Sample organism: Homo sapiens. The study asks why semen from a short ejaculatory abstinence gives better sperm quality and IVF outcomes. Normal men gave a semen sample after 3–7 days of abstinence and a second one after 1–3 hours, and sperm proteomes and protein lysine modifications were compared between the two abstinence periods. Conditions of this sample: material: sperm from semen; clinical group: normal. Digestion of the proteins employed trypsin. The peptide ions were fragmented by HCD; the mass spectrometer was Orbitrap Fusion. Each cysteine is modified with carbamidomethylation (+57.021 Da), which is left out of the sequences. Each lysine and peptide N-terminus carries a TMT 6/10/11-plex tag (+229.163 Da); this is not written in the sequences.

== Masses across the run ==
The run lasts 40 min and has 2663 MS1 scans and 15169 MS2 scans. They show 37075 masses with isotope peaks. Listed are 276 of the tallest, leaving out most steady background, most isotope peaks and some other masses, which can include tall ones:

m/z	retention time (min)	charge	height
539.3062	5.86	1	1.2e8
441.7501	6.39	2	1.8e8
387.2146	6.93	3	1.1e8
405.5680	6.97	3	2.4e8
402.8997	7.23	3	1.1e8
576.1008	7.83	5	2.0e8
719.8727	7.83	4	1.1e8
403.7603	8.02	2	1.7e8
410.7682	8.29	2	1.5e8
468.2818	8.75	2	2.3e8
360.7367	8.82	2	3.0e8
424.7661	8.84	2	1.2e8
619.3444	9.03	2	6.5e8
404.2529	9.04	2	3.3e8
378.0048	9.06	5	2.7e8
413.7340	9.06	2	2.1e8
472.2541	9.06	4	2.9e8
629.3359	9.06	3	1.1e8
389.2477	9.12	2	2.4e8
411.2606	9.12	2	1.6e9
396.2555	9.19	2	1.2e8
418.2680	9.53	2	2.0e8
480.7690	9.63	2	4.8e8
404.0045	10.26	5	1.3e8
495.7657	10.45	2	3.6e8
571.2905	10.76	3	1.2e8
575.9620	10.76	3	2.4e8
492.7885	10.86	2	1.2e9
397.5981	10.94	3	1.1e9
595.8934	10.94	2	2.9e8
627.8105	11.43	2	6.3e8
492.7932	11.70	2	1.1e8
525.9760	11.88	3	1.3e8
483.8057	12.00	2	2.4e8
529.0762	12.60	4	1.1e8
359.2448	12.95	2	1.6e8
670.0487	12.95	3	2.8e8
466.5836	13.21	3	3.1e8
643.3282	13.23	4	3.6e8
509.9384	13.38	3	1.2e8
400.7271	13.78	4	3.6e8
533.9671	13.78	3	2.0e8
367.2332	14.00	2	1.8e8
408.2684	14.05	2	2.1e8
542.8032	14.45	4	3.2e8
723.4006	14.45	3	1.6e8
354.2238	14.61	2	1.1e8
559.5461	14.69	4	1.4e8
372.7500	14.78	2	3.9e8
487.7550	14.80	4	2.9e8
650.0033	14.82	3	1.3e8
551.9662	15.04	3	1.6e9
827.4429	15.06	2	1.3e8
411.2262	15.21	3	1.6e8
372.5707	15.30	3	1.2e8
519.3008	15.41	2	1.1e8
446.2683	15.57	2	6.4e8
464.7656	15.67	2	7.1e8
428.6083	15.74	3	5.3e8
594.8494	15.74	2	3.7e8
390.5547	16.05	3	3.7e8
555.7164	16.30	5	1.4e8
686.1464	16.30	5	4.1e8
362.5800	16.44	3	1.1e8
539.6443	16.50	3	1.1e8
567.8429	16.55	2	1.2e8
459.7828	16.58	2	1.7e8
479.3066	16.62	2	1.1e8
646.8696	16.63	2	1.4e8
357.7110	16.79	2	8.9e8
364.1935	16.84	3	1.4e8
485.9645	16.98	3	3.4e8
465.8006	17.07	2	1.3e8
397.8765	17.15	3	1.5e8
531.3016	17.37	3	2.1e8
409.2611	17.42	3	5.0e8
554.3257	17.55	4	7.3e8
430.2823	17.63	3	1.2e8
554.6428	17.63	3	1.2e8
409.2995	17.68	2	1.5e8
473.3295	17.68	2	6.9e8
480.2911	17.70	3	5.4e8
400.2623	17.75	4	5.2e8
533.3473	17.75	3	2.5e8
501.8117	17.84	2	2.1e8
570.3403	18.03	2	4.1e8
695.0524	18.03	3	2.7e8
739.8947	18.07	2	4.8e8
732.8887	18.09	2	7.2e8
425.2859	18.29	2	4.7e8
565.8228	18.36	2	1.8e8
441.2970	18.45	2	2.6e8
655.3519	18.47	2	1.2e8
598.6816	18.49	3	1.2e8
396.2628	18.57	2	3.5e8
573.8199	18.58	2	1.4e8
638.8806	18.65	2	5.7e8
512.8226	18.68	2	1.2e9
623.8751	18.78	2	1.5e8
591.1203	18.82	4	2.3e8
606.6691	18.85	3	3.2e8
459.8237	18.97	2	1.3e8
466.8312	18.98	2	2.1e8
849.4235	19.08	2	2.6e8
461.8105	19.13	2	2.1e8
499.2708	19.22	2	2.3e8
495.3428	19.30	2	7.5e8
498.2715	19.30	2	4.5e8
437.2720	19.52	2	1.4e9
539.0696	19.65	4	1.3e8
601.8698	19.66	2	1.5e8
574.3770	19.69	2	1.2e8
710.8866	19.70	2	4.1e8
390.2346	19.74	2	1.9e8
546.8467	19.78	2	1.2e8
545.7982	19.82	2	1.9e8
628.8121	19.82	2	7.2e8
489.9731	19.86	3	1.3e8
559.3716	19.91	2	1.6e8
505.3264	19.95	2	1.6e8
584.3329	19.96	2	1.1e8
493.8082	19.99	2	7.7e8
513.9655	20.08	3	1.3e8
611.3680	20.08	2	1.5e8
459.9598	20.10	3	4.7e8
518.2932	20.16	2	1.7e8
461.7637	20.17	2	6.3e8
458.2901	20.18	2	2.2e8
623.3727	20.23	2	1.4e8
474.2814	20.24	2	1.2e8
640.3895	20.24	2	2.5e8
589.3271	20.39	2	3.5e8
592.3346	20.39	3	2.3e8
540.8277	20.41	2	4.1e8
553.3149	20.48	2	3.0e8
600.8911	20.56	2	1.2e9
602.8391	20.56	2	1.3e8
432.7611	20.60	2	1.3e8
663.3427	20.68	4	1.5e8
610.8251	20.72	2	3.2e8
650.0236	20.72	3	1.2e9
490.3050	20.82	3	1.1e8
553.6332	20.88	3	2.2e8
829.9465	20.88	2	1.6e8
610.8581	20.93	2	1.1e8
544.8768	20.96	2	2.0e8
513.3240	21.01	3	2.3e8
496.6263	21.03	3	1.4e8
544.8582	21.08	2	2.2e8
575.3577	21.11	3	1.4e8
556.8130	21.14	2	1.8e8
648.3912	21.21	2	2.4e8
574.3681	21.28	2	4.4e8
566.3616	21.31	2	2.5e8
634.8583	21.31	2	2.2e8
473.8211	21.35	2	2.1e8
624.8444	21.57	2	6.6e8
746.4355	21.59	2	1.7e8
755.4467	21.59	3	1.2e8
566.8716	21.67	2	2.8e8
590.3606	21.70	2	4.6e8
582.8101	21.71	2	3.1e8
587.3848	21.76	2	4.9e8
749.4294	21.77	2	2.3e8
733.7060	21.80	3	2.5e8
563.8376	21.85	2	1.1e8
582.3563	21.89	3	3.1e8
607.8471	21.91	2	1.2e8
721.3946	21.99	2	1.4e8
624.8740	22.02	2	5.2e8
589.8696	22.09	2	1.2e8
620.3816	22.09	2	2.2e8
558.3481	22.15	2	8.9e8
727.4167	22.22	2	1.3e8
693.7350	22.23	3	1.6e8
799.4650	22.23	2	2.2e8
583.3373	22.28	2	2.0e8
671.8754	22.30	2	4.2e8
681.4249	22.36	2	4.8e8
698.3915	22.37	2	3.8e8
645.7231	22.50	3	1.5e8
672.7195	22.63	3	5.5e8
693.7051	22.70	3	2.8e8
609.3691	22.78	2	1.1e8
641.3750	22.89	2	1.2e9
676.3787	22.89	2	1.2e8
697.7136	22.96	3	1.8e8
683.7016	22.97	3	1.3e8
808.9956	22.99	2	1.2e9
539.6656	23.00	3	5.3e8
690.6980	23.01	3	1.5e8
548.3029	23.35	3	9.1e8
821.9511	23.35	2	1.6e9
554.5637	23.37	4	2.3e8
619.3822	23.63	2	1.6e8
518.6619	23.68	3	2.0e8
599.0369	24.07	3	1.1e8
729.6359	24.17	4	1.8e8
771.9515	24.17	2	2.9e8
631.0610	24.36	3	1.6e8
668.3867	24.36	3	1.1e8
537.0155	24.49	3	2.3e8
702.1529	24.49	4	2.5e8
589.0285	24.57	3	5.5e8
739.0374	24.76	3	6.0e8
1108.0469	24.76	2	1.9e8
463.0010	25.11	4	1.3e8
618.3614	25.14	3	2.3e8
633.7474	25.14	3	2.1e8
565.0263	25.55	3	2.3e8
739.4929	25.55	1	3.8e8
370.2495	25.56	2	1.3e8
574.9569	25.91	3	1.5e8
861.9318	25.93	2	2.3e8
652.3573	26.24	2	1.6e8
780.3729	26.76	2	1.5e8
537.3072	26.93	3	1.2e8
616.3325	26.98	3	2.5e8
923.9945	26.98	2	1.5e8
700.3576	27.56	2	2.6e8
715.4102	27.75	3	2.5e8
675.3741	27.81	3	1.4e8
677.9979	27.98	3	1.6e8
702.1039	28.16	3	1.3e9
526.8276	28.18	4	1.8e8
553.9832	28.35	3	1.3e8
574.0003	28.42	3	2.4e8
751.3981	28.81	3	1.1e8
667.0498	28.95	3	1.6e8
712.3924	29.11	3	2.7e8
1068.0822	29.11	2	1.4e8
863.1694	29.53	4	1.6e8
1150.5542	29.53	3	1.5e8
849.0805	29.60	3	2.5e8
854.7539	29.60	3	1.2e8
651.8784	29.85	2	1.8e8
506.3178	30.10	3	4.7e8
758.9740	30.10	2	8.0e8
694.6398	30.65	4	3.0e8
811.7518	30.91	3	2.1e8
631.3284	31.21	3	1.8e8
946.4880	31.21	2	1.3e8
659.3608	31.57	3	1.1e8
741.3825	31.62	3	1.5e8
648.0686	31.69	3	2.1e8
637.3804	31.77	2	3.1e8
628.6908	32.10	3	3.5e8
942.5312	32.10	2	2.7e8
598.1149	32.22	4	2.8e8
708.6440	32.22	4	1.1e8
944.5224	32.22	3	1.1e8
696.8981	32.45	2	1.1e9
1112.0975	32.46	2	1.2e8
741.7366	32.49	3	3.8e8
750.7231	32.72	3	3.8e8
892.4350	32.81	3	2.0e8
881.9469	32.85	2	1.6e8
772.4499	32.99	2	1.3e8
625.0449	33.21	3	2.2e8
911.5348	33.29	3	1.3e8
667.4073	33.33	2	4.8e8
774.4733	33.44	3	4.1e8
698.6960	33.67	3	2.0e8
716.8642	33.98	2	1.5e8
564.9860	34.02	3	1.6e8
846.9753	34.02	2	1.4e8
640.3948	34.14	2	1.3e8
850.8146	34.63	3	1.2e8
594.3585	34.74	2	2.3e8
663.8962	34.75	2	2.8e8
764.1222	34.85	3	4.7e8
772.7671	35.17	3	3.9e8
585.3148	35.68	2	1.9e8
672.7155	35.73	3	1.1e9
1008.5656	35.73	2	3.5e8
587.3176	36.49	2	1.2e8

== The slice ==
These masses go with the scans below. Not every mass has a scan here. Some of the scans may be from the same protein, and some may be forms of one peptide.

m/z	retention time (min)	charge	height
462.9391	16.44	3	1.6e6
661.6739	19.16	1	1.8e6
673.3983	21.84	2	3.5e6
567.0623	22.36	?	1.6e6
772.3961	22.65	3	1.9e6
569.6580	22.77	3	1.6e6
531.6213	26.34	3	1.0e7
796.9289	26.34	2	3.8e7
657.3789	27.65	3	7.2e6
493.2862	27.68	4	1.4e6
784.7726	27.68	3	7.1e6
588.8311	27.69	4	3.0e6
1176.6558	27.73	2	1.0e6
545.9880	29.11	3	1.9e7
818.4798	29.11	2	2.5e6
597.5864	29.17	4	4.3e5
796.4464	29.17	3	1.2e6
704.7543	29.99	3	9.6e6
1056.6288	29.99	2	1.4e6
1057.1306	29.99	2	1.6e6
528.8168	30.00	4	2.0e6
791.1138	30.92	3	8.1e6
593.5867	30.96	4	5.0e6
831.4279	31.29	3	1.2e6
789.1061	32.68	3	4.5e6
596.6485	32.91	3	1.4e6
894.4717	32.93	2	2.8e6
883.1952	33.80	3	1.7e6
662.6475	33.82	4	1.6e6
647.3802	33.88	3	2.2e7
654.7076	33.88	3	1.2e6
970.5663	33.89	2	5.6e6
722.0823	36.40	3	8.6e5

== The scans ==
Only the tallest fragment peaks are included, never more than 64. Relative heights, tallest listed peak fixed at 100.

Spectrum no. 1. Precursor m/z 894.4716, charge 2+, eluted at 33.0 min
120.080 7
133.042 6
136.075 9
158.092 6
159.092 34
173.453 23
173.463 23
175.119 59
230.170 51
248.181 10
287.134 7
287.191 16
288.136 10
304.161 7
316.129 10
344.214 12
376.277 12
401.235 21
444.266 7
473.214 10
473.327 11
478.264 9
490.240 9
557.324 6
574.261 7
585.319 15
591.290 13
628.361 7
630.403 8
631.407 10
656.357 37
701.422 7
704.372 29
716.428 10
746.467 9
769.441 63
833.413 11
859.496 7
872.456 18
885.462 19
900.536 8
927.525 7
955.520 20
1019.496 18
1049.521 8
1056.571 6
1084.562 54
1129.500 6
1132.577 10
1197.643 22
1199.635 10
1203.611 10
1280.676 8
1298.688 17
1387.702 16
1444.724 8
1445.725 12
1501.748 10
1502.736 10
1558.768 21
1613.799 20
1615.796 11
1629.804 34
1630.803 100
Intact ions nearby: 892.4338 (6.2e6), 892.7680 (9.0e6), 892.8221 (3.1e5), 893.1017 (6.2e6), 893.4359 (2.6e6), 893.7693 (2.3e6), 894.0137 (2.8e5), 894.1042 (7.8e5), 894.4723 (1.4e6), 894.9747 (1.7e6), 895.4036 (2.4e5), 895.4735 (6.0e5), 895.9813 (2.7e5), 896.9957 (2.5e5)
What it could be:
1. GGGPSALWEITWER - 99%
From: Golgi-specific brefeldin A-resistance guanine nucleotide exchange factor 1 (GBF1, Q92538)
Peak assignments:
y1-NH3 158.092
imm(W) 159.092
y1 175.119
cleaved tag 230.170
y2-NH3 287.134
b1 287.191
int. TW 288.136
y2 304.161
int. WE 316.129
b2 344.214
b3 401.235
y3-NH3 473.214
y3 490.240
a5 557.324
y4-NH3 574.261
b5 585.319
y4 591.290
a6 628.361
b6 656.357
y5 704.372
b7 769.441
y6 833.413
parent-H2O(2+) 885.462
a8 927.525
b8 955.520
y7 1019.496
a9 1056.571
b9 1084.562
y8 1132.577
b10 1197.643
y9 1203.611
b11-H2O 1280.676
b11 1298.688
y11 1387.702
y12 1444.724
y12 13C 1445.725
y13 1501.748

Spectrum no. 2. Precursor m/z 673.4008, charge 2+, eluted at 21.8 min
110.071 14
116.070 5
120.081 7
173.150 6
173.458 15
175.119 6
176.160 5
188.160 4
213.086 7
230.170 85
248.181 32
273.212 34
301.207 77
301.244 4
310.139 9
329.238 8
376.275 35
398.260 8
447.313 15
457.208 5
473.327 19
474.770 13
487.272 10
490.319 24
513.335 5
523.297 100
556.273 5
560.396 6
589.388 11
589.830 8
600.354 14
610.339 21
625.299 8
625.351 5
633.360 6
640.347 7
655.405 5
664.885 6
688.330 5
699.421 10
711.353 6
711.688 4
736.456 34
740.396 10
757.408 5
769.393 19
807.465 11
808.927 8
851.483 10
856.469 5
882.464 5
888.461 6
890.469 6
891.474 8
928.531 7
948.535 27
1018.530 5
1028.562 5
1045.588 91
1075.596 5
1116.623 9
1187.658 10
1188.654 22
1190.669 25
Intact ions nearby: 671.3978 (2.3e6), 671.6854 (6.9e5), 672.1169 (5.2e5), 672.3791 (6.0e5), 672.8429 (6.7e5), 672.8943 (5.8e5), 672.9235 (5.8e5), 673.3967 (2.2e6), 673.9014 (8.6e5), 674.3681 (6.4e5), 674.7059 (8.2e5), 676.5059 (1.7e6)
What it could be:
1. APPDFVNK - 99%
From: Testis-specific serine/threonine-protein kinase 6 (TSSK6, Q9BXA6)
Peak assignments:
imm(F) 120.081
int. PD 213.086
cleaved tag 230.170
a1 273.212
b1 301.207
int. PPD 310.139
y1 376.275
b2 398.260
int. PPDF 457.208
y6(2+) 474.770
y2 490.319
y7(2+) 523.297
int. PPDFV 556.273
y3 589.388
b4 610.339
parent-NH3(2+) 664.885
y4 736.456
b5 757.408
y5 851.483
b6 856.469
y6 948.535
y7-NH3 1028.562
y7 1045.588

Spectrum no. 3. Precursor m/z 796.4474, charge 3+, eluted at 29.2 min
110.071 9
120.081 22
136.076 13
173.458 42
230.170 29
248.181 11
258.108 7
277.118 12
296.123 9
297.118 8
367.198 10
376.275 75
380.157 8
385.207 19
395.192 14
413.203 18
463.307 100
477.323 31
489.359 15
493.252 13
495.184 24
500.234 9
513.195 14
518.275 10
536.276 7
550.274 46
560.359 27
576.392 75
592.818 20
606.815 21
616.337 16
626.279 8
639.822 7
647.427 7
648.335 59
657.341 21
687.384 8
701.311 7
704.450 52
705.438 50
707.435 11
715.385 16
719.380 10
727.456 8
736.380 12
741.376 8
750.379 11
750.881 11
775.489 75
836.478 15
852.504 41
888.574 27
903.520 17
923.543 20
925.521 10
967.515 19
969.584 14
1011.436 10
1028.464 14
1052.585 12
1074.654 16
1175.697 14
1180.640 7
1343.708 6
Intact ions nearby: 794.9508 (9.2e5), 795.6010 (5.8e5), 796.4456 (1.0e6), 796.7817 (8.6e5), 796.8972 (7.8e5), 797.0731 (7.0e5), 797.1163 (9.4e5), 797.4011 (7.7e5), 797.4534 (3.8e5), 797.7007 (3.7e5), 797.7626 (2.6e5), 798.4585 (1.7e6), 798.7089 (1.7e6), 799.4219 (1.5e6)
What it could be:
1. GVM(ox)LSHDNITWIAGAVTK - 99%
From: Long-chain-fatty-acid--CoA ligase ACSBG2 (ACSBG2, Q5FVE4)
Peak assignments:
imm(H) 110.071
cleaved tag 230.170
y1 376.275
y2 477.323
b7(2+) 493.252
b8(2+) 550.274
y3 576.392
b9(2+) 606.815
y4 647.427
b10-H2O(2+) 648.335
b10(2+) 657.341
y5 704.450
b11-H2O(2+) 741.376
b11(2+) 750.379
b11(2+) 13C 750.881
y6 775.489
y7 888.574
y8 1074.654
y9 1175.697

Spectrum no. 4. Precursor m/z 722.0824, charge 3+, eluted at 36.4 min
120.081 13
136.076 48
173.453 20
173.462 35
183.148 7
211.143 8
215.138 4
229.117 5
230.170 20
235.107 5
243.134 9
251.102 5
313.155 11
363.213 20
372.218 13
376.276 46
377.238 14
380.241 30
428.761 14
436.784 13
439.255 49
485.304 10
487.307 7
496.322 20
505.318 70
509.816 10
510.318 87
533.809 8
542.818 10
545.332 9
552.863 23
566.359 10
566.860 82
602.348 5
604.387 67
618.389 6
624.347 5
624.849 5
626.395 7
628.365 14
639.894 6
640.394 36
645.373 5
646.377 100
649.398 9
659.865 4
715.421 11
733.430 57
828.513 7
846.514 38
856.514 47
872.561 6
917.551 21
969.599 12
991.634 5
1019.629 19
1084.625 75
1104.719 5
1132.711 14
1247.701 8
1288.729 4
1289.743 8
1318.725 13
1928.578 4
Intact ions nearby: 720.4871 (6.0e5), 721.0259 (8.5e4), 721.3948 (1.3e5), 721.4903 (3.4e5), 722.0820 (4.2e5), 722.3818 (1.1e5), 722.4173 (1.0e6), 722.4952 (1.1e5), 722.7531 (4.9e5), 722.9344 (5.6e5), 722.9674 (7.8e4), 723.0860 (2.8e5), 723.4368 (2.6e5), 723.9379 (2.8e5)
What it could be:
1. FPATPLLDYALEVEK - 99%
From: ATP-citrate synthase (ACLY, P53396)
Peak assignments:
imm(F) 120.081
imm(Y) 136.076
int. PL-CO 183.148
int. PL 211.143
int. LE-CO 215.138
int. LD 229.117
cleaved tag 230.170
int. YA 235.107
int. LE 243.134
y1 376.276
b1 377.238
int. PLLD 439.255
y2-H2O 487.307
y2 505.318
b3 545.332
y3 604.387
b4-H2O 628.365
b4 646.377
y4-H2O 715.421
y4 733.430
a6 828.513
y5 846.514
b6 856.514
y6 917.551
b7 969.599
b8 1084.625
b10 1318.725

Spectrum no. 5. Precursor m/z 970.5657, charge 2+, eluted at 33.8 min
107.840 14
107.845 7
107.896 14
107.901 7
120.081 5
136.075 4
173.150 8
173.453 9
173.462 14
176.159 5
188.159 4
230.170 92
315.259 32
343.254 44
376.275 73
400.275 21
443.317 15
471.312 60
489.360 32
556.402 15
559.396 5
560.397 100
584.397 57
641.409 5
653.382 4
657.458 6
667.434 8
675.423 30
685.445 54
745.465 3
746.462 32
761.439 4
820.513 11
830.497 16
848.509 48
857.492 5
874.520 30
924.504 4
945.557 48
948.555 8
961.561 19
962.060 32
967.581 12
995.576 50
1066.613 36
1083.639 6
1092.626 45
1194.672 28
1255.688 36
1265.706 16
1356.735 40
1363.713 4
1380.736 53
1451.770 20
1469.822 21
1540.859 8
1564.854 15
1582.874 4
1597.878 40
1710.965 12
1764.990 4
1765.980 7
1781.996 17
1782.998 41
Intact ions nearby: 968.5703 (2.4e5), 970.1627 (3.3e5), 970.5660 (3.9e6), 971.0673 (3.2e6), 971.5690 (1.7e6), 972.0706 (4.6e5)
What it could be:
1. IGALTYFAQADALK - 99%
From: Long-chain-fatty-acid--CoA ligase ACSBG2 (ACSBG2, Q5FVE4)
Peak assignments:
imm(F) 120.081
imm(Y) 136.075
cleaved tag 230.170
a1 315.259
b1 343.254
y1 376.275
b2 400.275
a3 443.317
b3 471.312
y2 489.360
a4 556.402
y3 560.397
b4 584.397
b5-H2O 667.434
y4 675.423
b5 685.445
y5 746.462
a6 820.513
b6-H2O 830.497
b6 848.509
y6-NH3 857.492
y6 874.520
y7 945.557
parent-H2O(2+) 961.561
parent-NH3(2+) 962.060
a7 967.581
b7 995.576
b8 1066.613
y8 1092.626
b9 1194.672
y9 1255.688
b10 1265.706
y10 1356.735
b11-NH3 1363.713
b11 1380.736
b12 1451.770
y11 1469.822
y12 1540.859
b13 1564.854
y13 1597.878

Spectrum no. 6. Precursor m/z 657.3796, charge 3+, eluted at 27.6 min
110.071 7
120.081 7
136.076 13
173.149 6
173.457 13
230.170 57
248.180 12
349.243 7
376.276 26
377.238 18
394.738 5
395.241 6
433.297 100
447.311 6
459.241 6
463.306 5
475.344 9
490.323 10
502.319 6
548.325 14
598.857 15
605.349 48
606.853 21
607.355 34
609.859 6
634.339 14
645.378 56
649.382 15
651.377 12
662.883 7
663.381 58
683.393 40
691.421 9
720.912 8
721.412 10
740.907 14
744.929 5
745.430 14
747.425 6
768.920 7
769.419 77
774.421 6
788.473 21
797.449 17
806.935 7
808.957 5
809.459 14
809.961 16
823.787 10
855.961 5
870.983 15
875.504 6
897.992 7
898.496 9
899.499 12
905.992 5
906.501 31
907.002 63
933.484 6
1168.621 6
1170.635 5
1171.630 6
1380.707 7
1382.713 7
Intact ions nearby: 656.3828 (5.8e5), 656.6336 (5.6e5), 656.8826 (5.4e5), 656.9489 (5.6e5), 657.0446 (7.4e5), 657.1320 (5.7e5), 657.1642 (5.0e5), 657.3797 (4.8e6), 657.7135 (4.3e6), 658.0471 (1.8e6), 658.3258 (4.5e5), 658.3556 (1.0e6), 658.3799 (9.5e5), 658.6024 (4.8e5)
What it could be:
1. FLDFSKEPN(deam)GK - 99%
From: EF-hand calcium-binding domain-containing protein 6 (EFCAB6, Q5THR3)
Peak assignments:
imm(F) 120.081
cleaved tag 230.170
a1 349.243
y1 376.276
b1 377.238
y2 433.297
b2 490.323
y3 548.325
b6(2+) 598.857
b3 605.349
y7(2+) 609.859
y4 645.378
parent-H2O(3+) 651.377
b7(2+) 663.381
y8(2+) 683.393
int. FSKE 721.412
y9(2+) 740.907
b9(2+) 769.419
y5 774.421
y10(2+) 797.449

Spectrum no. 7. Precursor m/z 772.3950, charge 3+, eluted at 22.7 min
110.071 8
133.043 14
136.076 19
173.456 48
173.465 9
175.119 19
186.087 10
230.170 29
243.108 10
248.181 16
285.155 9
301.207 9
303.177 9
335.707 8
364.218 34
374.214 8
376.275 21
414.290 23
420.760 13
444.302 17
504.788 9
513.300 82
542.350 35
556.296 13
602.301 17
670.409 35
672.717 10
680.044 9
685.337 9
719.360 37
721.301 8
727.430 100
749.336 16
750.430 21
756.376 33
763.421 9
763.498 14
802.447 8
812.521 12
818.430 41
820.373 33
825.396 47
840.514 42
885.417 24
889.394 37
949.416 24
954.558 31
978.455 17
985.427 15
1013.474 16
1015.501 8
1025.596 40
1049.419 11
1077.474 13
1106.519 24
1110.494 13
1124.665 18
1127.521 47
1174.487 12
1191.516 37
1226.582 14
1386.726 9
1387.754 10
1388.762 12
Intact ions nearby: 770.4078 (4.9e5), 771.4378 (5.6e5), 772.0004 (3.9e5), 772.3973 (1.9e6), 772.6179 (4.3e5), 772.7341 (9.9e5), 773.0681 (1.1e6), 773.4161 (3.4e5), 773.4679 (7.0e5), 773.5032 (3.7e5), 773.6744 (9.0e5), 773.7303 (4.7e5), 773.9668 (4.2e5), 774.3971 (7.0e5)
What it could be:
1. AIQQGINAVNQEAM(ox)NNAQR - 99%
From: Long-chain-fatty-acid--CoA ligase ACSBG2 (ACSBG2, Q5FVE4)
Peak assignments:
y1 175.119
cleaved tag 230.170
int. GIN 285.155
b1 301.207
y2 303.177
y3 374.214
b2 414.290
b3 542.350
y5 602.301
b4 670.409
y6-CH4SO 685.337
b5 727.430
y6 749.336
y7-CH4SO 756.376
a6 812.521
y7 820.373
b6 840.514
y8-CH4SO 885.417
y8 949.416
b7 954.558
y9-CH4SO 1013.474
b8 1025.596
y9 1077.474
b9 1124.665
y10-CH4SO 1127.521
y10-NH3 1174.487
y10 1191.516
y11-CH4SO 1226.582

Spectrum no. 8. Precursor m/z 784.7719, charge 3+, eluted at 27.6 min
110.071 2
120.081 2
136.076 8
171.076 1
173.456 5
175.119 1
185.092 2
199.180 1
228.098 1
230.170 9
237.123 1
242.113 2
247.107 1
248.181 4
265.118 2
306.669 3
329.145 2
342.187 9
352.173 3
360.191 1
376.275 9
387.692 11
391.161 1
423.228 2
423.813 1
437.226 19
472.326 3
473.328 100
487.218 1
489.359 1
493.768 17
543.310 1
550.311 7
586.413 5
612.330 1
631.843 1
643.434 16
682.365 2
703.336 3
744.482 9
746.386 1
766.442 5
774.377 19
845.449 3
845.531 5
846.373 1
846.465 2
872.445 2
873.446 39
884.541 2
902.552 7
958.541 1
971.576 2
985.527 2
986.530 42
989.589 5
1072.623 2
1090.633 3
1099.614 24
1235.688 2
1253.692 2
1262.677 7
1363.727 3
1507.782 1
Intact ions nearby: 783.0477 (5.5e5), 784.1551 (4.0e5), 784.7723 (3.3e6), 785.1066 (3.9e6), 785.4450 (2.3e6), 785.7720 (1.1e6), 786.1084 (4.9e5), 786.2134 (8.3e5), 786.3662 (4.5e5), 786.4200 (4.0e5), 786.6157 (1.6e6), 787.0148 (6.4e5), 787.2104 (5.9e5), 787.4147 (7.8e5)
What it could be:
1. ANQCAVLIYTSGTTGIPK - 99%
From: Long-chain-fatty-acid--CoA ligase ACSBG2 (ACSBG2, Q5FVE4)
Peak assignments:
imm(Y) 136.076
cleaved tag 230.170
int. YT-CO 237.123
int. YT-H2O 247.107
int. YT 265.118
y1 376.275
y2 473.328
b3 543.310
y3 586.413
y4 643.434
b4 703.336
y5 744.482
a5 746.386
b5 774.377
a6 845.449
y6 845.531
b6 873.446
y7-H2O 884.541
y7 902.552
a7 958.541
y8-H2O 971.576
b7 986.530
y8 989.589
y9-H2O 1072.623
y9 1090.633
b8 1099.614
y10-H2O 1235.688
y10 1253.692
b9 1262.677
b10 1363.727
b12 1507.782

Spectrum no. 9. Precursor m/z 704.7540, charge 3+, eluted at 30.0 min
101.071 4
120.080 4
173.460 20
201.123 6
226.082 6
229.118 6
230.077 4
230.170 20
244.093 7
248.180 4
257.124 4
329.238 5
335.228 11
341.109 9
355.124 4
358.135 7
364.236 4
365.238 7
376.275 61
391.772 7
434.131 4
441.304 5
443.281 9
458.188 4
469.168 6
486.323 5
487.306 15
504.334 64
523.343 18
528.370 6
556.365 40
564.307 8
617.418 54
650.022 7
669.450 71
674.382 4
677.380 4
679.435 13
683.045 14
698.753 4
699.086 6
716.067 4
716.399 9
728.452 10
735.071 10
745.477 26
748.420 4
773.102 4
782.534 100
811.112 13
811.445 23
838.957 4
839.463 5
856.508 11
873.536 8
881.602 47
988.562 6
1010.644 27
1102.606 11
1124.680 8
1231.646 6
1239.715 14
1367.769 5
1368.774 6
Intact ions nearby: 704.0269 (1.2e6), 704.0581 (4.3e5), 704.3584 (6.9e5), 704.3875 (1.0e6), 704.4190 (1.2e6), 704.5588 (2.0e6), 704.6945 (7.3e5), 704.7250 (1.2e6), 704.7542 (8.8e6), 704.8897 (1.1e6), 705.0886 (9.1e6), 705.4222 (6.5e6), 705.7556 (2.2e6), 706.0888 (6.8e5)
What it could be:
1. VNILLVENDQQLQK - 99%
From: Long-chain-fatty-acid--CoA ligase ACSBG2 (ACSBG2, Q5FVE4)
Peak assignments:
imm(Q) 101.071
int. VE-CO 201.123
int. EN-H2O 226.082
int. VE 229.118
int. ND 230.077
cleaved tag 230.170
int. EN 244.093
int. QQ 257.124
b1 329.238
int. NDQ 358.135
y1 376.275
b2 443.281
int. VEND 458.188
y2-H2O 486.323
y2-NH3 487.306
y2 504.334
a3 528.370
b3 556.365
y3 617.418
b4 669.450
parent-H2O(3+) 698.753
parent-H2O(3+) 13C 699.086
y4-NH3 728.452
y4 745.477
b5 782.534
y5-NH3 856.508
y5 873.536
b6 881.602
y6 988.562
b7 1010.644
y7 1102.606
b8 1124.680
y8 1231.646
b9 1239.715
b10 1367.769
b10 13C 1368.774

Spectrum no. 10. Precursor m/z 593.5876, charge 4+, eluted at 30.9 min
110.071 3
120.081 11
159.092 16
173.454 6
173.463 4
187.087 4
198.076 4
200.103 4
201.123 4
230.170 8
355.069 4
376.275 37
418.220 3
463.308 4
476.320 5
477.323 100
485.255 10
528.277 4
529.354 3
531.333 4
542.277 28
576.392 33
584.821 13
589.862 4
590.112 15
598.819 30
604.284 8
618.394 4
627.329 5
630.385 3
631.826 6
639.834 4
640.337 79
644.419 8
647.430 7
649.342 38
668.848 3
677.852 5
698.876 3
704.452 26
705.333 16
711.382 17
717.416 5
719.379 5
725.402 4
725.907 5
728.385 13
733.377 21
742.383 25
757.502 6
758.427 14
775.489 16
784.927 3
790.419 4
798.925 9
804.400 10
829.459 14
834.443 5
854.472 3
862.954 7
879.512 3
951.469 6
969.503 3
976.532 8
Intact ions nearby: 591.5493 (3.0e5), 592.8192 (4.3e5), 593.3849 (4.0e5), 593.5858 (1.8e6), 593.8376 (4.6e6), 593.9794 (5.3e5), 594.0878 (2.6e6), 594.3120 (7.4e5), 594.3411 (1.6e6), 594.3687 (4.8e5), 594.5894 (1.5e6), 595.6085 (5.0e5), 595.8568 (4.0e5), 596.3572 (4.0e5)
Relative to scan 3, this peptide measures about 16.00 Da lighter. Shared peaks include that scan's y1, y2, y3, y4, y5 and y6. Moved by the same mass, divided by the ion's charge: scan 3's b7(2+) to 485.255, b8(2+) to 542.277, b9(2+) to 598.819, b10(2+) to 649.342, b11(2+) to 742.383.
What it could be:
1. GVMLSHDNITWIAGAVTK - 99%
From: Long-chain-fatty-acid--CoA ligase ACSBG2 (ACSBG2, Q5FVE4)
Peak assignments:
imm(H) 110.071
imm(W) 159.092
int. AGA 200.103
int. LS 201.123
cleaved tag 230.170
y1 376.275
y2 477.323
b7(2+) 485.255
b8(2+) 542.277
y3 576.392
b9(2+) 598.819
b4 630.385
b10-H2O(2+) 640.337
y4 647.430
b10(2+) 649.342
y5 704.452
b5 717.416
b11-H2O(2+) 733.377
b11(2+) 742.383
y6 775.489
b12(2+) 798.925
b13(2+) 834.443
b6 854.472
b14(2+) 862.954
b7 969.503

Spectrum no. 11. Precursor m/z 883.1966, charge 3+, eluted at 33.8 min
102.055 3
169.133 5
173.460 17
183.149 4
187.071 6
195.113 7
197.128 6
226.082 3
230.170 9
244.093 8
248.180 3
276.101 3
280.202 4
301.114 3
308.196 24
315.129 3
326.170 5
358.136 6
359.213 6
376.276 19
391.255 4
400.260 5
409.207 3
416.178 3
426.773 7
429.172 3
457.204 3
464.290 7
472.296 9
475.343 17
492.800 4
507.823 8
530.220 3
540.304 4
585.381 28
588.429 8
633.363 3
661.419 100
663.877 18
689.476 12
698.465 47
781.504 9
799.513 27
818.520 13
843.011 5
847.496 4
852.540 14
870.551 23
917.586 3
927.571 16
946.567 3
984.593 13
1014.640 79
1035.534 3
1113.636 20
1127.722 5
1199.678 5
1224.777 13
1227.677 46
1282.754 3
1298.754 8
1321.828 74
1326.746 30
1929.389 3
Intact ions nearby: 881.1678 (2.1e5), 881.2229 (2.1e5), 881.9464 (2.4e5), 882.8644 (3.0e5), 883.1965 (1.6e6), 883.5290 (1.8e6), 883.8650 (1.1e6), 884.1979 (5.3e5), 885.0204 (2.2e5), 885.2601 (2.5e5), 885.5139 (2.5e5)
What it could be:
1. EILITAGGENVPPIPVETLVK - 99%
From: Long-chain-fatty-acid--CoA ligase ACSBG2 (ACSBG2, Q5FVE4)
Peak assignments:
imm(E) 102.055
int. VP-CO 169.133
int. GE 187.071
int. PP 195.113
int. VP 197.128
int. EN-H2O 226.082
cleaved tag 230.170
int. EN 244.093
int. GEN 301.114
int. PPI 308.196
int. AGGE 315.129
int. PVE 326.170
int. GGEN 358.136
b1 359.213
y1 376.276
b2 472.296
y2 475.343
y7(2+) 507.823
int. PVETL 540.304
b3 585.381
y3 588.429
int. PPIPVE 633.363
y10(2+) 661.419
y4 689.476
b4 698.465
b5-H2O 781.504
b5 799.513
y5 818.520
b6-H2O 852.540
b6 870.551
y6 917.586
b7 927.571
b8 984.593
y7 1014.640
b9 1113.636
y8 1127.722
a10 1199.678
y9 1224.777
b10 1227.677
a11 1298.754
y10 1321.828
b11 1326.746

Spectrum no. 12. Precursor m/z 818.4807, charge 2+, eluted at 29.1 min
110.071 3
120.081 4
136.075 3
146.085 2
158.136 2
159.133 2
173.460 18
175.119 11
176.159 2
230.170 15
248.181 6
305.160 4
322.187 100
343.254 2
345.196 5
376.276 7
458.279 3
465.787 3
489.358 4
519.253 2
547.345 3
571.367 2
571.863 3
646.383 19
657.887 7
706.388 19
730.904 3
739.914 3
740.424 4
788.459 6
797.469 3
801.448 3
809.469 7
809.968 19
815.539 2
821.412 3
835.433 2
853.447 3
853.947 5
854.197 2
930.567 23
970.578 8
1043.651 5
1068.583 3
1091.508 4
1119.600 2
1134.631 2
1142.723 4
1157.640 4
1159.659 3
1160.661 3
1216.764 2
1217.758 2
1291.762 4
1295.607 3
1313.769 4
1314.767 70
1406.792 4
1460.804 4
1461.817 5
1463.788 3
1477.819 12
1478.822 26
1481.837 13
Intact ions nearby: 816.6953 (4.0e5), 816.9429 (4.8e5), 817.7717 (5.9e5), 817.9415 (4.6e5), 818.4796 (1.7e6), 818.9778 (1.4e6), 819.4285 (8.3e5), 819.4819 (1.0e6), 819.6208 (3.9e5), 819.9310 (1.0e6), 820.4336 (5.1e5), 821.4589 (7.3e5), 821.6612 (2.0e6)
What it could be:
1. DLKDIVGDFR - 99%
From: Mitochondrial enolase superfamily member 1 (ENOSF1, Q7L5Y1)
Peak assignments:
imm(F) 120.081
y1 175.119
cleaved tag 230.170
y2-NH3 305.160
y2 322.187
b1 345.196
b2 458.279
b6(2+) 571.863
y9(2+) 646.383
b8(2+) 657.887
y6 706.388
parent-H2O(2+) 809.469
parent-NH3(2+) 809.968
b3 815.539
y7 821.412
b4 930.567
b5 1043.651
b6 1142.723
y8-H2O 1160.661
y9 1291.762
b8 1314.767

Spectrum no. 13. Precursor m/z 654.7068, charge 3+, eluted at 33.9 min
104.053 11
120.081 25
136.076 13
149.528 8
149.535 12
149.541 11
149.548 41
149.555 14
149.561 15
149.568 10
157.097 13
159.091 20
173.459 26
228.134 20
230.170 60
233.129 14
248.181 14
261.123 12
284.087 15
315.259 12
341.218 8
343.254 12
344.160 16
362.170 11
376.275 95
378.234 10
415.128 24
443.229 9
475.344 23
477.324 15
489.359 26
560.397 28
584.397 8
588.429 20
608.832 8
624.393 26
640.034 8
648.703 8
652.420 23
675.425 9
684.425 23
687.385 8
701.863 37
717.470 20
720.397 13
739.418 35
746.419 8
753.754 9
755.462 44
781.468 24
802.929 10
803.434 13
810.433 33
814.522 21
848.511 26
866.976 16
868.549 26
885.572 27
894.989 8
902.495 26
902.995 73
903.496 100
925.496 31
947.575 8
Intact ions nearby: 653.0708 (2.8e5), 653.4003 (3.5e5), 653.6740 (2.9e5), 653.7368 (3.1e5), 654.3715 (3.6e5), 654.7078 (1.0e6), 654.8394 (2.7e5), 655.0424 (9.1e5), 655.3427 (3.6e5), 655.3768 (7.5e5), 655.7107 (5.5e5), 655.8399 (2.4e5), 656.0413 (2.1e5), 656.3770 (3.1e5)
Against scan 5, this peptide measures about 21.98 Da heavier. Shared peaks include scan 5's b1, b4, b6, y1, y2 and y3.
What it could be:
1. IGALTYFAQADALK plus a sodium ion in place of a proton (+21.982 Da), site not determined - 90%
From: Long-chain-fatty-acid--CoA ligase ACSBG2 (ACSBG2, Q5FVE4)
Peak assignments:
imm(F) 120.081
imm(Y) 136.076
cleaved tag 230.170
a1 315.259
b1 343.254
y1 376.275
y2 489.359
y3 560.397
b4 584.397
parent-H2O(3+) 648.703
y13(2+) 810.433
b6 848.511

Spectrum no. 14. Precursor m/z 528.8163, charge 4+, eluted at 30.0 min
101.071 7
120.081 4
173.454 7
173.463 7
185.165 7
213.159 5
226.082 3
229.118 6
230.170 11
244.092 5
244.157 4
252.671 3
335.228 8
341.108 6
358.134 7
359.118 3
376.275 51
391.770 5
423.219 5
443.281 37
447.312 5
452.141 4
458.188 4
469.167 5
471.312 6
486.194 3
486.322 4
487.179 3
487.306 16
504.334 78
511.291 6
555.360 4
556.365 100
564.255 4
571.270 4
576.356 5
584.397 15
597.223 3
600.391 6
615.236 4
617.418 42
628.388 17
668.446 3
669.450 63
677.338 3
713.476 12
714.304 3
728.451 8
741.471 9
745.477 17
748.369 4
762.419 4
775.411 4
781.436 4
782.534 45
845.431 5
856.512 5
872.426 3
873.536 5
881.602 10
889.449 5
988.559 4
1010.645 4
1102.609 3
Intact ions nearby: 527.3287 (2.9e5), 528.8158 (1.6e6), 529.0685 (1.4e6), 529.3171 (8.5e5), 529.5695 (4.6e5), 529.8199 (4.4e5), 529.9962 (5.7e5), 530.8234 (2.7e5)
Same neutral mass as scan 9, at another charge and at about the same time. The peaks in common include scan 9's b7, y1, y2, y3, y4, y5, y6 and y7.
What it could be:
1. VNILLVENDQQLQK - 99%
From: Long-chain-fatty-acid--CoA ligase ACSBG2 (ACSBG2, Q5FVE4)
Peak assignments:
imm(Q) 101.071
int. LV-CO 185.165
int. LV 213.159
int. EN-H2O 226.082
int. VE 229.118
cleaved tag 230.170
int. EN 244.092
y2-NH3(2+) 244.157
y2(2+) 252.671
int. END-H2O 341.108
int. NDQ 358.134
int. END 359.118
y1 376.275
b2 443.281
int. VEND 458.188
int. NDQQ 486.194
y2-H2O 486.322
int. ENDQ 487.179
y2-NH3 487.306
y2 504.334
b3 556.365
y3-NH3 600.391
y3 617.418
b4 669.450
y4-NH3 728.451
y4 745.477
b5 782.534
y5-NH3 856.512
y5 873.536
b6 881.602
y6 988.559
b7 1010.645
y7 1102.609

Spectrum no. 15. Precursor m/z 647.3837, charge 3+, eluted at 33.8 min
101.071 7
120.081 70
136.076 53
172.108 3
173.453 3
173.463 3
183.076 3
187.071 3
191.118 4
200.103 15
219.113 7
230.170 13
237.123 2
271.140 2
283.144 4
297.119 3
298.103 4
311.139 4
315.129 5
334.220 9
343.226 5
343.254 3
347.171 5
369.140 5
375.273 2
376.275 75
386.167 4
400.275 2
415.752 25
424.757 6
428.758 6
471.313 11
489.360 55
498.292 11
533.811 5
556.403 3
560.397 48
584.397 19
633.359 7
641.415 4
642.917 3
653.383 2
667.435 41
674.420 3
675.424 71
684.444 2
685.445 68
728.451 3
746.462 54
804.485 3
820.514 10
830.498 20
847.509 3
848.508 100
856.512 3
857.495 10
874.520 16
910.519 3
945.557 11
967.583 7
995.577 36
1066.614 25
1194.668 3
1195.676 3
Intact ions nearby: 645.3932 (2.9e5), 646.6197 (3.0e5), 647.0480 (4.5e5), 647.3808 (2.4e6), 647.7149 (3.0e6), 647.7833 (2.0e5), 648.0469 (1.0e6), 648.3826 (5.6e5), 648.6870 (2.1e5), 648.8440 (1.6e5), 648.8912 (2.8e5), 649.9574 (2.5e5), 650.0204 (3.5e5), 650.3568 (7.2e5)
The same neutral mass as scan 5, at another charge and at about the same time. Shared peaks include scan 5's b9, y1, y2, y3, y4, y5, y6 and y7.
What it could be:
1. IGALTYFAQADALK - 99%
From: Long-chain-fatty-acid--CoA ligase ACSBG2 (ACSBG2, Q5FVE4)
Peak assignments:
imm(Q) 101.071
imm(F) 120.081
imm(Y) 136.076
int. AQ-CO 172.108
int. AD 187.071
int. FA-CO 191.118
int. AQ 200.103
int. FA 219.113
cleaved tag 230.170
int. AQA 271.140
int. YF-CO 283.144
int. YF 311.139
int. QAD 315.129
b1 343.254
int. FAQ 347.171
y1 376.275
int. AQAD 386.167
b2 400.275
y6-H2O(2+) 428.758
b3 471.313
y2 489.360
a4 556.403
y3 560.397
b4 584.397
b5-H2O 667.435
y4 675.424
b5 685.445
y5-H2O 728.451
y5 746.462
a6 820.514
b6-H2O 830.498
b6 848.508
y6-H2O 856.512
y6-NH3 857.495
y6 874.520
y7 945.557
a7 967.583
b7 995.577
b8 1066.614
b9 1194.668
b9 13C 1195.676

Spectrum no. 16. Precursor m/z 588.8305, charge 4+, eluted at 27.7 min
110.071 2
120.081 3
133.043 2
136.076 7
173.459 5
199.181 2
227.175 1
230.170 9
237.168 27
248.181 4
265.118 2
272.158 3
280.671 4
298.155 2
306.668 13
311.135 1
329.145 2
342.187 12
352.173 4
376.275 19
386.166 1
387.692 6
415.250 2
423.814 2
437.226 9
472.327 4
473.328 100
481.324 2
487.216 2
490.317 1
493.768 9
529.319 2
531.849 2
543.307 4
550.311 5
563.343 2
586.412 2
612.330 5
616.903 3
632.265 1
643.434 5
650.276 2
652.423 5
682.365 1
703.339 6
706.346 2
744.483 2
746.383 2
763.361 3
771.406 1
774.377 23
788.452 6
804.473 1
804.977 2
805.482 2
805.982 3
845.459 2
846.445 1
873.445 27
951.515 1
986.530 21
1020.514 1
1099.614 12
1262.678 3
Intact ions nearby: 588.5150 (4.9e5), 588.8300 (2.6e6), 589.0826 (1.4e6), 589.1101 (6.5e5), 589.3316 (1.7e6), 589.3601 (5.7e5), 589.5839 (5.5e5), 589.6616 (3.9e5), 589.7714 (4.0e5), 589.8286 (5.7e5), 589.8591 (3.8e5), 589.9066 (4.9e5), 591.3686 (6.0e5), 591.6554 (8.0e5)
Same neutral mass as scan 8, at another charge and at about the same time. Shared peaks include scan 8's b7, b8, b9, y1, y2, y3, y4 and y5.
What it could be:
1. ANQCAVLIYTSGTTGIPK - 99%
From: Long-chain-fatty-acid--CoA ligase ACSBG2 (ACSBG2, Q5FVE4)
Peak assignments:
imm(C(cam)) 133.043
imm(Y) 136.076
int. LI-CO 199.181
int. LI 227.175
cleaved tag 230.170
y2(2+) 237.168
int. YT 265.118
int. TGI 272.158
y1 376.275
b2 415.250
y2 473.328
b3 543.307
y3 586.412
y4 643.434
b4 703.339
y5 744.483
a5 746.383
b5 774.377
b6 873.445
b7 986.530
b8 1099.614
b9 1262.678

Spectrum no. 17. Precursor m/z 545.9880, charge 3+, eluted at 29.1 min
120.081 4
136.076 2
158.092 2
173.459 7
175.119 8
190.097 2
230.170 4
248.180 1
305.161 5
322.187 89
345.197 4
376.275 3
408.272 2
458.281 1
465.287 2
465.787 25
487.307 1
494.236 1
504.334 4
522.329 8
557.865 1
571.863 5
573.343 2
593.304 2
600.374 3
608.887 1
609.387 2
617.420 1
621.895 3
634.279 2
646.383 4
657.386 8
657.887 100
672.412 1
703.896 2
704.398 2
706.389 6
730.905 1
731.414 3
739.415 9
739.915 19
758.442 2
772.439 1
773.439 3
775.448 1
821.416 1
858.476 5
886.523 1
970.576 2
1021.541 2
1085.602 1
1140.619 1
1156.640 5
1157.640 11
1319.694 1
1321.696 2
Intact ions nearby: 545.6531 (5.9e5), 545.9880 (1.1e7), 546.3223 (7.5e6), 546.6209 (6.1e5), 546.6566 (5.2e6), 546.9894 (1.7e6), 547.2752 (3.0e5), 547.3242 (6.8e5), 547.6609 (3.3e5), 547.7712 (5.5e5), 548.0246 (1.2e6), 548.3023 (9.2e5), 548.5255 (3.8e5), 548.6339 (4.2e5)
Same neutral mass as scan 12, at another charge and at about the same time. The peaks in common include scan 12's b2, b6(2+), b8(2+), y1, y2, y6, y7 and y9(2+).
What it could be:
1. DLKDIVGDFR - 99%
From: Mitochondrial enolase superfamily member 1 (ENOSF1, Q7L5Y1)
Peak assignments:
imm(F) 120.081
y1-NH3 158.092
y1 175.119
cleaved tag 230.170
y2-NH3 305.161
y2 322.187
b1 345.197
b3(2+) 408.272
b2 458.281
b4(2+) 465.787
y4 494.236
b5(2+) 522.329
b6(2+) 571.863
y5 593.304
b7(2+) 600.374
y9(2+) 646.383
b8(2+) 657.887
y6 706.389
b9(2+) 731.414
y7 821.416
Probable co-eluting peptide: TELVADYLQK (3+), giving y1 376.275, y2 504.334, b3 573.343, y3 617.420, b4 672.412, b6 858.476, b7 1021.541

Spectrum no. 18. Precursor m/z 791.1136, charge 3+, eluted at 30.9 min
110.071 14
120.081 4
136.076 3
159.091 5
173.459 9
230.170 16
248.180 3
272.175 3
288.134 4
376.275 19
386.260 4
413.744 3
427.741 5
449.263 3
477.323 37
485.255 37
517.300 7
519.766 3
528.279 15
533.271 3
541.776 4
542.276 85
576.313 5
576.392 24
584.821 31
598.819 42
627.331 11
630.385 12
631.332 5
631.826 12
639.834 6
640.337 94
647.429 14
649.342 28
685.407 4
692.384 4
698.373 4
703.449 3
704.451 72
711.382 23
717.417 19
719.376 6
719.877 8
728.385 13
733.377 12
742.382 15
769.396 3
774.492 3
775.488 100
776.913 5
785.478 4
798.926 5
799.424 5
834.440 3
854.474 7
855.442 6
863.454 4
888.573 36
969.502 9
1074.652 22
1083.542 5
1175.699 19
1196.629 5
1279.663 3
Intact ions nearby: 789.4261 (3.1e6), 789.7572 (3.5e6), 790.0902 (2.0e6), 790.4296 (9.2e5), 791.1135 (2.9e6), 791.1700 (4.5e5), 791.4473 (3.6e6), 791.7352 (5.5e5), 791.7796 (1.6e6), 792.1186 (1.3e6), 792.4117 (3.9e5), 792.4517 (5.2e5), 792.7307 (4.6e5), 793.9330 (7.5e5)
Same neutral mass as scan 10, at another charge and at about the same time. The peaks in common include scan 10's b12(2+), b13(2+), y1, y2, y3, y4, y5 and y6.
What it could be:
1. GVMLSHDNITWIAGAVTK - 99%
From: Long-chain-fatty-acid--CoA ligase ACSBG2 (ACSBG2, Q5FVE4)
Peak assignments:
imm(H) 110.071
imm(W) 159.091
cleaved tag 230.170
int. TW 288.134
y1 376.275
b2 386.260
b6(2+) 427.741
y2 477.323
b7(2+) 485.255
b3 517.300
b8-H2O(2+) 533.271
b8(2+) 542.276
y3 576.392
b9(2+) 598.819
b4 630.385
b10-H2O(2+) 640.337
y4 647.429
b10(2+) 649.342
y5 704.451
b5 717.417
b11-H2O(2+) 733.377
b11(2+) 742.382
y6 775.488
b12(2+) 798.926
b12(2+) 13C 799.424
b13(2+) 834.440
b6 854.474
y7 888.573
b7 969.502
y8 1074.652
b8 1083.542
y9 1175.699
b9 1196.629
b10-H2O 1279.663

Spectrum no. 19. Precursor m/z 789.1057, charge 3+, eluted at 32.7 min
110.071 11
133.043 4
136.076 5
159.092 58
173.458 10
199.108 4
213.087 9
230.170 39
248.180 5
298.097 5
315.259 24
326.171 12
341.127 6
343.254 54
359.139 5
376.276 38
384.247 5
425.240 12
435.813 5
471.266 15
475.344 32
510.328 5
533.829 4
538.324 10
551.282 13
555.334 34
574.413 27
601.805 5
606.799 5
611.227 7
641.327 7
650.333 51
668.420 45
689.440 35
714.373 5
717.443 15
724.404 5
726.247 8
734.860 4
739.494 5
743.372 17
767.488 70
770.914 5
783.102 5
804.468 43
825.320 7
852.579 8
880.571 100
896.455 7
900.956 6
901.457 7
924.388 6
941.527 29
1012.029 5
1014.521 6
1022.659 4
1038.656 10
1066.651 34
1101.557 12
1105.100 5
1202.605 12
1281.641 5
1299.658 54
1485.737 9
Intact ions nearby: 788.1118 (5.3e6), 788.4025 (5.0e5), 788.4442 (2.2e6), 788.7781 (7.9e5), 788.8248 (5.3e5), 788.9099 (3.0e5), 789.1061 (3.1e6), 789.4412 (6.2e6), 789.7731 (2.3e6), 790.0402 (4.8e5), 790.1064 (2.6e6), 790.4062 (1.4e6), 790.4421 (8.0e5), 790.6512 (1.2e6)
What it could be:
1. IPDIVLWPTCHDDVVK - 99%
From: Alkyldihydroxyacetonephosphate synthase, peroxisomal (AGPS, O00116)
Peak assignments:
imm(H) 110.071
imm(C(cam)) 133.043
imm(W) 159.092
int. PT 199.108
int. PD 213.087
cleaved tag 230.170
int. CH 298.097
a1 315.259
int. PDI 326.171
int. PTC-H2O 341.127
b1 343.254
int. PTC 359.139
y1 376.276
int. PDIV 425.240
y6(2+) 471.266
y2 475.344
int. PDIVL 538.324
y7(2+) 551.282
b3 555.334
y3 574.413
y8(2+) 601.805
int. PTCHD 611.227
y9-H2O(2+) 641.327
y9(2+) 650.333
b4 668.420
y4 689.440
int. PDIVLW 724.404
int. PTCHDD 726.247
y10-NH3(2+) 734.860
a5 739.494
y10(2+) 743.372
b5 767.488
parent-H2O(3+) 783.102
y5 804.468
a6 852.579
b6 880.571
b13(2+) 896.455
y6 941.527
y15(2+) 1012.029
a7 1038.656
b7 1066.651
y7 1101.557
y8 1202.605
y9-H2O 1281.641
y9 1299.658
y10 1485.737

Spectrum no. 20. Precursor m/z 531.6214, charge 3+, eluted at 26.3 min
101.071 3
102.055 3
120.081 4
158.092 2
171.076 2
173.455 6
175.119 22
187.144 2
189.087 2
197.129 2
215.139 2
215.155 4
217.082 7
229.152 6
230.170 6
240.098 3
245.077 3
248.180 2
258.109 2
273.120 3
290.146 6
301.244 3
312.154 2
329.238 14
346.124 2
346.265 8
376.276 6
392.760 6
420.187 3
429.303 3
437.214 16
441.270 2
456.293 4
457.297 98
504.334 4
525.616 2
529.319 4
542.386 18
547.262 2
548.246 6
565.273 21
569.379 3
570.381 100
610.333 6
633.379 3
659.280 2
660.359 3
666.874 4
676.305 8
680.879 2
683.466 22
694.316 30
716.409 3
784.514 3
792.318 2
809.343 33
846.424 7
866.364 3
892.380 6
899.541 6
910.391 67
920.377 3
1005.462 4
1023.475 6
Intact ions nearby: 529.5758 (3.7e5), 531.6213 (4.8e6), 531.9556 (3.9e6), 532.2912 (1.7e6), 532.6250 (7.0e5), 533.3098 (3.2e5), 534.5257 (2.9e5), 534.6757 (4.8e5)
What it could be:
1. VQILTDEQFDR - 99%
From: EF-hand calcium-binding domain-containing protein 6 (EFCAB6, Q5THR3)
Peak assignments:
imm(Q) 101.071
imm(E) 102.055
imm(F) 120.081
y1-NH3 158.092
y1 175.119
int. LT-CO 187.144
int. TD-CO 189.087
int. LT-H2O 197.129
int. LT 215.139
int. TD 217.082
cleaved tag 230.170
int. EQ-H2O 240.098
int. DE 245.077
int. EQ 258.109
y2-NH3 273.120
y2 290.146
a1 301.244
b1 329.238
int. TDE 346.124
y3-NH3 420.187
a2 429.303
y3 437.214
b2 457.297
parent-H2O(3+) 525.616
a3 542.386
y4-H2O 547.262
y4-NH3 548.246
y4 565.273
b3 570.381
y5-H2O 676.305
b4 683.466
y5 694.316
b5 784.514
y6-NH3 792.318
y6 809.343
y7-H2O 892.380
b6 899.541
y7 910.391
y8-H2O 1005.462
y8 1023.475

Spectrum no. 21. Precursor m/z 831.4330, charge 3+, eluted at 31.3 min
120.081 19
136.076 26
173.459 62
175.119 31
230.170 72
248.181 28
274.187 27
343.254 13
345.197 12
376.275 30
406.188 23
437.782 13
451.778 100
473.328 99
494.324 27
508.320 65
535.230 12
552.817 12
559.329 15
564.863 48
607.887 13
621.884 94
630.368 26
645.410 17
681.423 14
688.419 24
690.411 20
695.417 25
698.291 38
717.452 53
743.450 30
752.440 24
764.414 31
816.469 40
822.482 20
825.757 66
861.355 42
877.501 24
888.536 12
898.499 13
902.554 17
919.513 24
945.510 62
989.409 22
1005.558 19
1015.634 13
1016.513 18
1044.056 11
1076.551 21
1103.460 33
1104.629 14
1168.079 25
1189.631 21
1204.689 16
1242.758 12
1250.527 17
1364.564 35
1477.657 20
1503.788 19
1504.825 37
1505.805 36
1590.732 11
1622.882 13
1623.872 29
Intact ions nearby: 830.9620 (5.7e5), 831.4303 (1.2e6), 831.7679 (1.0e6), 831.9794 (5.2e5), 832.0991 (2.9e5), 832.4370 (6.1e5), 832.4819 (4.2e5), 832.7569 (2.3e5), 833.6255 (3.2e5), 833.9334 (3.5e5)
What it could be:
1. KWEILNFNQYYEACR - 99%
From: Long-chain-fatty-acid--CoA ligase ACSBG2 (ACSBG2, Q5FVE4)
Peak assignments:
imm(F) 120.081
imm(Y) 136.076
y1 175.119
cleaved tag 230.170
y3 406.188
b3(2+) 451.778
b4(2+) 508.320
y4 535.230
b5(2+) 564.863
b6(2+) 621.884
b7(2+) 695.417
y5 698.291
b8(2+) 752.440
b9(2+) 816.469
parent-NH3(3+) 825.757
y6 861.355
b3 902.554
y7 989.409
b4 1015.634
b12(2+) 1044.056
y8 1103.460
b6 1242.758
y9 1250.527
y10 1364.564
y11 1477.657
y12 1590.732

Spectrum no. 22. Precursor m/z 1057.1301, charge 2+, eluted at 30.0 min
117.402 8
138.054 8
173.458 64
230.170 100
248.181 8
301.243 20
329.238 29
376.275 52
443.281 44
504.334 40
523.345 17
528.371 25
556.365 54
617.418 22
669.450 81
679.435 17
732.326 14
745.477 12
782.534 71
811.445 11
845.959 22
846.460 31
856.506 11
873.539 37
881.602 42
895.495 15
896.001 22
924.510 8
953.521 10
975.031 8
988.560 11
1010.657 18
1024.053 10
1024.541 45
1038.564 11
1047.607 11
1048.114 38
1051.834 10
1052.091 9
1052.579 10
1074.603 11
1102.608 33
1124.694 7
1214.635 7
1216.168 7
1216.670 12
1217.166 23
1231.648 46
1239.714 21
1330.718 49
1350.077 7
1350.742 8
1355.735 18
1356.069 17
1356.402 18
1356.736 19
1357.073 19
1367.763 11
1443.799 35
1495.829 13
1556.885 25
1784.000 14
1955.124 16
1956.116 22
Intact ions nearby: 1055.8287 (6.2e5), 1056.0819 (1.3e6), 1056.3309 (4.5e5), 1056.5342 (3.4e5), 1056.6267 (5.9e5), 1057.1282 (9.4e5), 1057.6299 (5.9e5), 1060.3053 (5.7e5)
What it could be:
1. VNILLVENDQQLQK picked at isotope +1 - 99%
From: Long-chain-fatty-acid--CoA ligase ACSBG2 (ACSBG2, Q5FVE4)
Peak assignments:
cleaved tag 230.170
a1 301.243
b1 329.238
y1 376.275
b2 443.281
y2 504.334
a3 528.371
b3 556.365
y3 617.418
b4 669.450
y4 745.477
b5 782.534
y5-NH3 856.506
y5 873.539
b6 881.602
y6 988.560
parent-NH3(2+) 1048.114
y7 1102.608
b8 1124.694
y8 1231.648
b9 1239.714
y9 1330.718
b10-NH3 1350.742
b10 1367.763
y10 1443.799
b11 1495.829
y11 1556.885
y13 1784.000

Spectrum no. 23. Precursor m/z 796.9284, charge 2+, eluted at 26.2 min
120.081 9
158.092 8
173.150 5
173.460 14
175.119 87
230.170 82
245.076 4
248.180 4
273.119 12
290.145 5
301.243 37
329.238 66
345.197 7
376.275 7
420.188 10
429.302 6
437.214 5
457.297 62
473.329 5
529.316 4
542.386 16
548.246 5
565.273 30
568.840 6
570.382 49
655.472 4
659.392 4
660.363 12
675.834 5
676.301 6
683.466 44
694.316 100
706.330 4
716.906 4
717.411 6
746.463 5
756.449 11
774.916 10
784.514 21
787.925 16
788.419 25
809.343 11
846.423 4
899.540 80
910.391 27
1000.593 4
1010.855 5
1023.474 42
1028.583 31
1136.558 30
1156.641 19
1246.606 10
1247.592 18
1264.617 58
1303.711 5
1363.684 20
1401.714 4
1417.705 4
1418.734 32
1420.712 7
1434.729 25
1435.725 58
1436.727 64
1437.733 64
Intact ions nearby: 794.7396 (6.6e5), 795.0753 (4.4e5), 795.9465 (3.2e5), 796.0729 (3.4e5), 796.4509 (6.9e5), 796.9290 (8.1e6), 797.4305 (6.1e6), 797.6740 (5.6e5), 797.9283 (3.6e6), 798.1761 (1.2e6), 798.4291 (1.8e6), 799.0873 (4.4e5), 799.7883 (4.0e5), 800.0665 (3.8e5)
The same neutral mass as scan 20, in a different charge state and at about the same time. Recurring here: that scan's y1, y2, y3, y4, y5, y6, y7 and y8.
What it could be:
1. VQILTDEQFDR - 99%
From: EF-hand calcium-binding domain-containing protein 6 (EFCAB6, Q5THR3)
Peak assignments:
imm(F) 120.081
y1-NH3 158.092
y1 175.119
cleaved tag 230.170
int. DE 245.076
y2-NH3 273.119
y2 290.145
a1 301.243
b1 329.238
y3-NH3 420.188
a2 429.302
y3 437.214
b2 457.297
a3 542.386
y4-NH3 548.246
y4 565.273
b3 570.382
a4 655.472
y5-H2O 676.301
b4 683.466
y5 694.316
b5 784.514
parent-H2O(2+) 787.925
parent-NH3(2+) 788.419
y6 809.343
b6 899.540
y7 910.391
a7 1000.593
y8 1023.474
b7 1028.583
y9 1136.558
b8 1156.641
y10-H2O 1246.606
y10-NH3 1247.592
y10 1264.617
b9 1303.711
b10-NH3 1401.714
b10 1418.734
Probable co-eluting peptide: DLAMADLEQK (2+), giving y1 376.275, b3 529.316, b4 660.363, y4 746.463, b6 846.423

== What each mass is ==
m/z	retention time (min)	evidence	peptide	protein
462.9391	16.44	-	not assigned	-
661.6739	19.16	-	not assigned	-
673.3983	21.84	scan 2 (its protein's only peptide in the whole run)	APPDFVNK	TSSK6 (rests on one peptide)
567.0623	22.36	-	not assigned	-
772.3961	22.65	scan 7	AIQQGINAVNQEAM(ox)NNAQR	ACSBG2
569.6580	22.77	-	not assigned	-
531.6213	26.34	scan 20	VQILTDEQFDR	EFCAB6
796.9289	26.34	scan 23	VQILTDEQFDR	EFCAB6
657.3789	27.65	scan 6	FLDFSKEPN(deam)GK	EFCAB6
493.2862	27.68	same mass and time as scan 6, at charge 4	FLDFSKEPN(deam)GK	EFCAB6
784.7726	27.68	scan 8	ANQCAVLIYTSGTTGIPK	ACSBG2
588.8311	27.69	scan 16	ANQCAVLIYTSGTTGIPK	ACSBG2
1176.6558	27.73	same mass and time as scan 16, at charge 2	ANQCAVLIYTSGTTGIPK	ACSBG2
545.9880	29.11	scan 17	DLKDIVGDFR	ENOSF1
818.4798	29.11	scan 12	DLKDIVGDFR	ENOSF1
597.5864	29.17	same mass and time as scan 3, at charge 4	GVM(ox)LSHDNITWIAGAVTK	ACSBG2
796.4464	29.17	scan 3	GVM(ox)LSHDNITWIAGAVTK	ACSBG2
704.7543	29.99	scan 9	VNILLVENDQQLQK	ACSBG2
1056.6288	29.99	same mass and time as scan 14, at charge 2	VNILLVENDQQLQK	ACSBG2
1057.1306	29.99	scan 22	VNILLVENDQQLQK picked at isotope +1	ACSBG2
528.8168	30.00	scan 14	VNILLVENDQQLQK	ACSBG2
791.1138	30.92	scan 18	GVMLSHDNITWIAGAVTK	ACSBG2
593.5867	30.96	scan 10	GVMLSHDNITWIAGAVTK	ACSBG2
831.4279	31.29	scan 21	KWEILNFNQYYEACR	ACSBG2
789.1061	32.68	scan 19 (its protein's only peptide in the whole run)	IPDIVLWPTCHDDVVK	AGPS (rests on one peptide)
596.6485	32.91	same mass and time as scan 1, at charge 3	GGGPSALWEITWER	GBF1
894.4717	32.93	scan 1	GGGPSALWEITWER	GBF1
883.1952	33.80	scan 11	EILITAGGENVPPIPVETLVK	ACSBG2
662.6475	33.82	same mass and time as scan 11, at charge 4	EILITAGGENVPPIPVETLVK	ACSBG2
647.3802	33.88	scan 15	IGALTYFAQADALK	ACSBG2
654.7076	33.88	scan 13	IGALTYFAQADALK + a sodium ion in place of a proton (+21.982 Da) (site open)	ACSBG2
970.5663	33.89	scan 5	IGALTYFAQADALK	ACSBG2
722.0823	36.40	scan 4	FPATPLLDYALEVEK	ACLY

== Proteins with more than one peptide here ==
- Scans 3, 5, 7, 8, 9, 10, 11, 13, 14, 15, 16, 18, 21 and 22: 7 peptides of Long-chain-fatty-acid--CoA ligase ACSBG2 (ACSBG2, Q5FVE4). These scans cover residues 77-91, 153-166, 221-256, 289-302, 514-534 and 606-624 of its 666 residues.
- Scans 6, 20 and 23: 2 peptides of EF-hand calcium-binding domain-containing protein 6 (EFCAB6, Q5THR3). These scans cover residues 643-653 and 1209-1219 of its 1501 residues.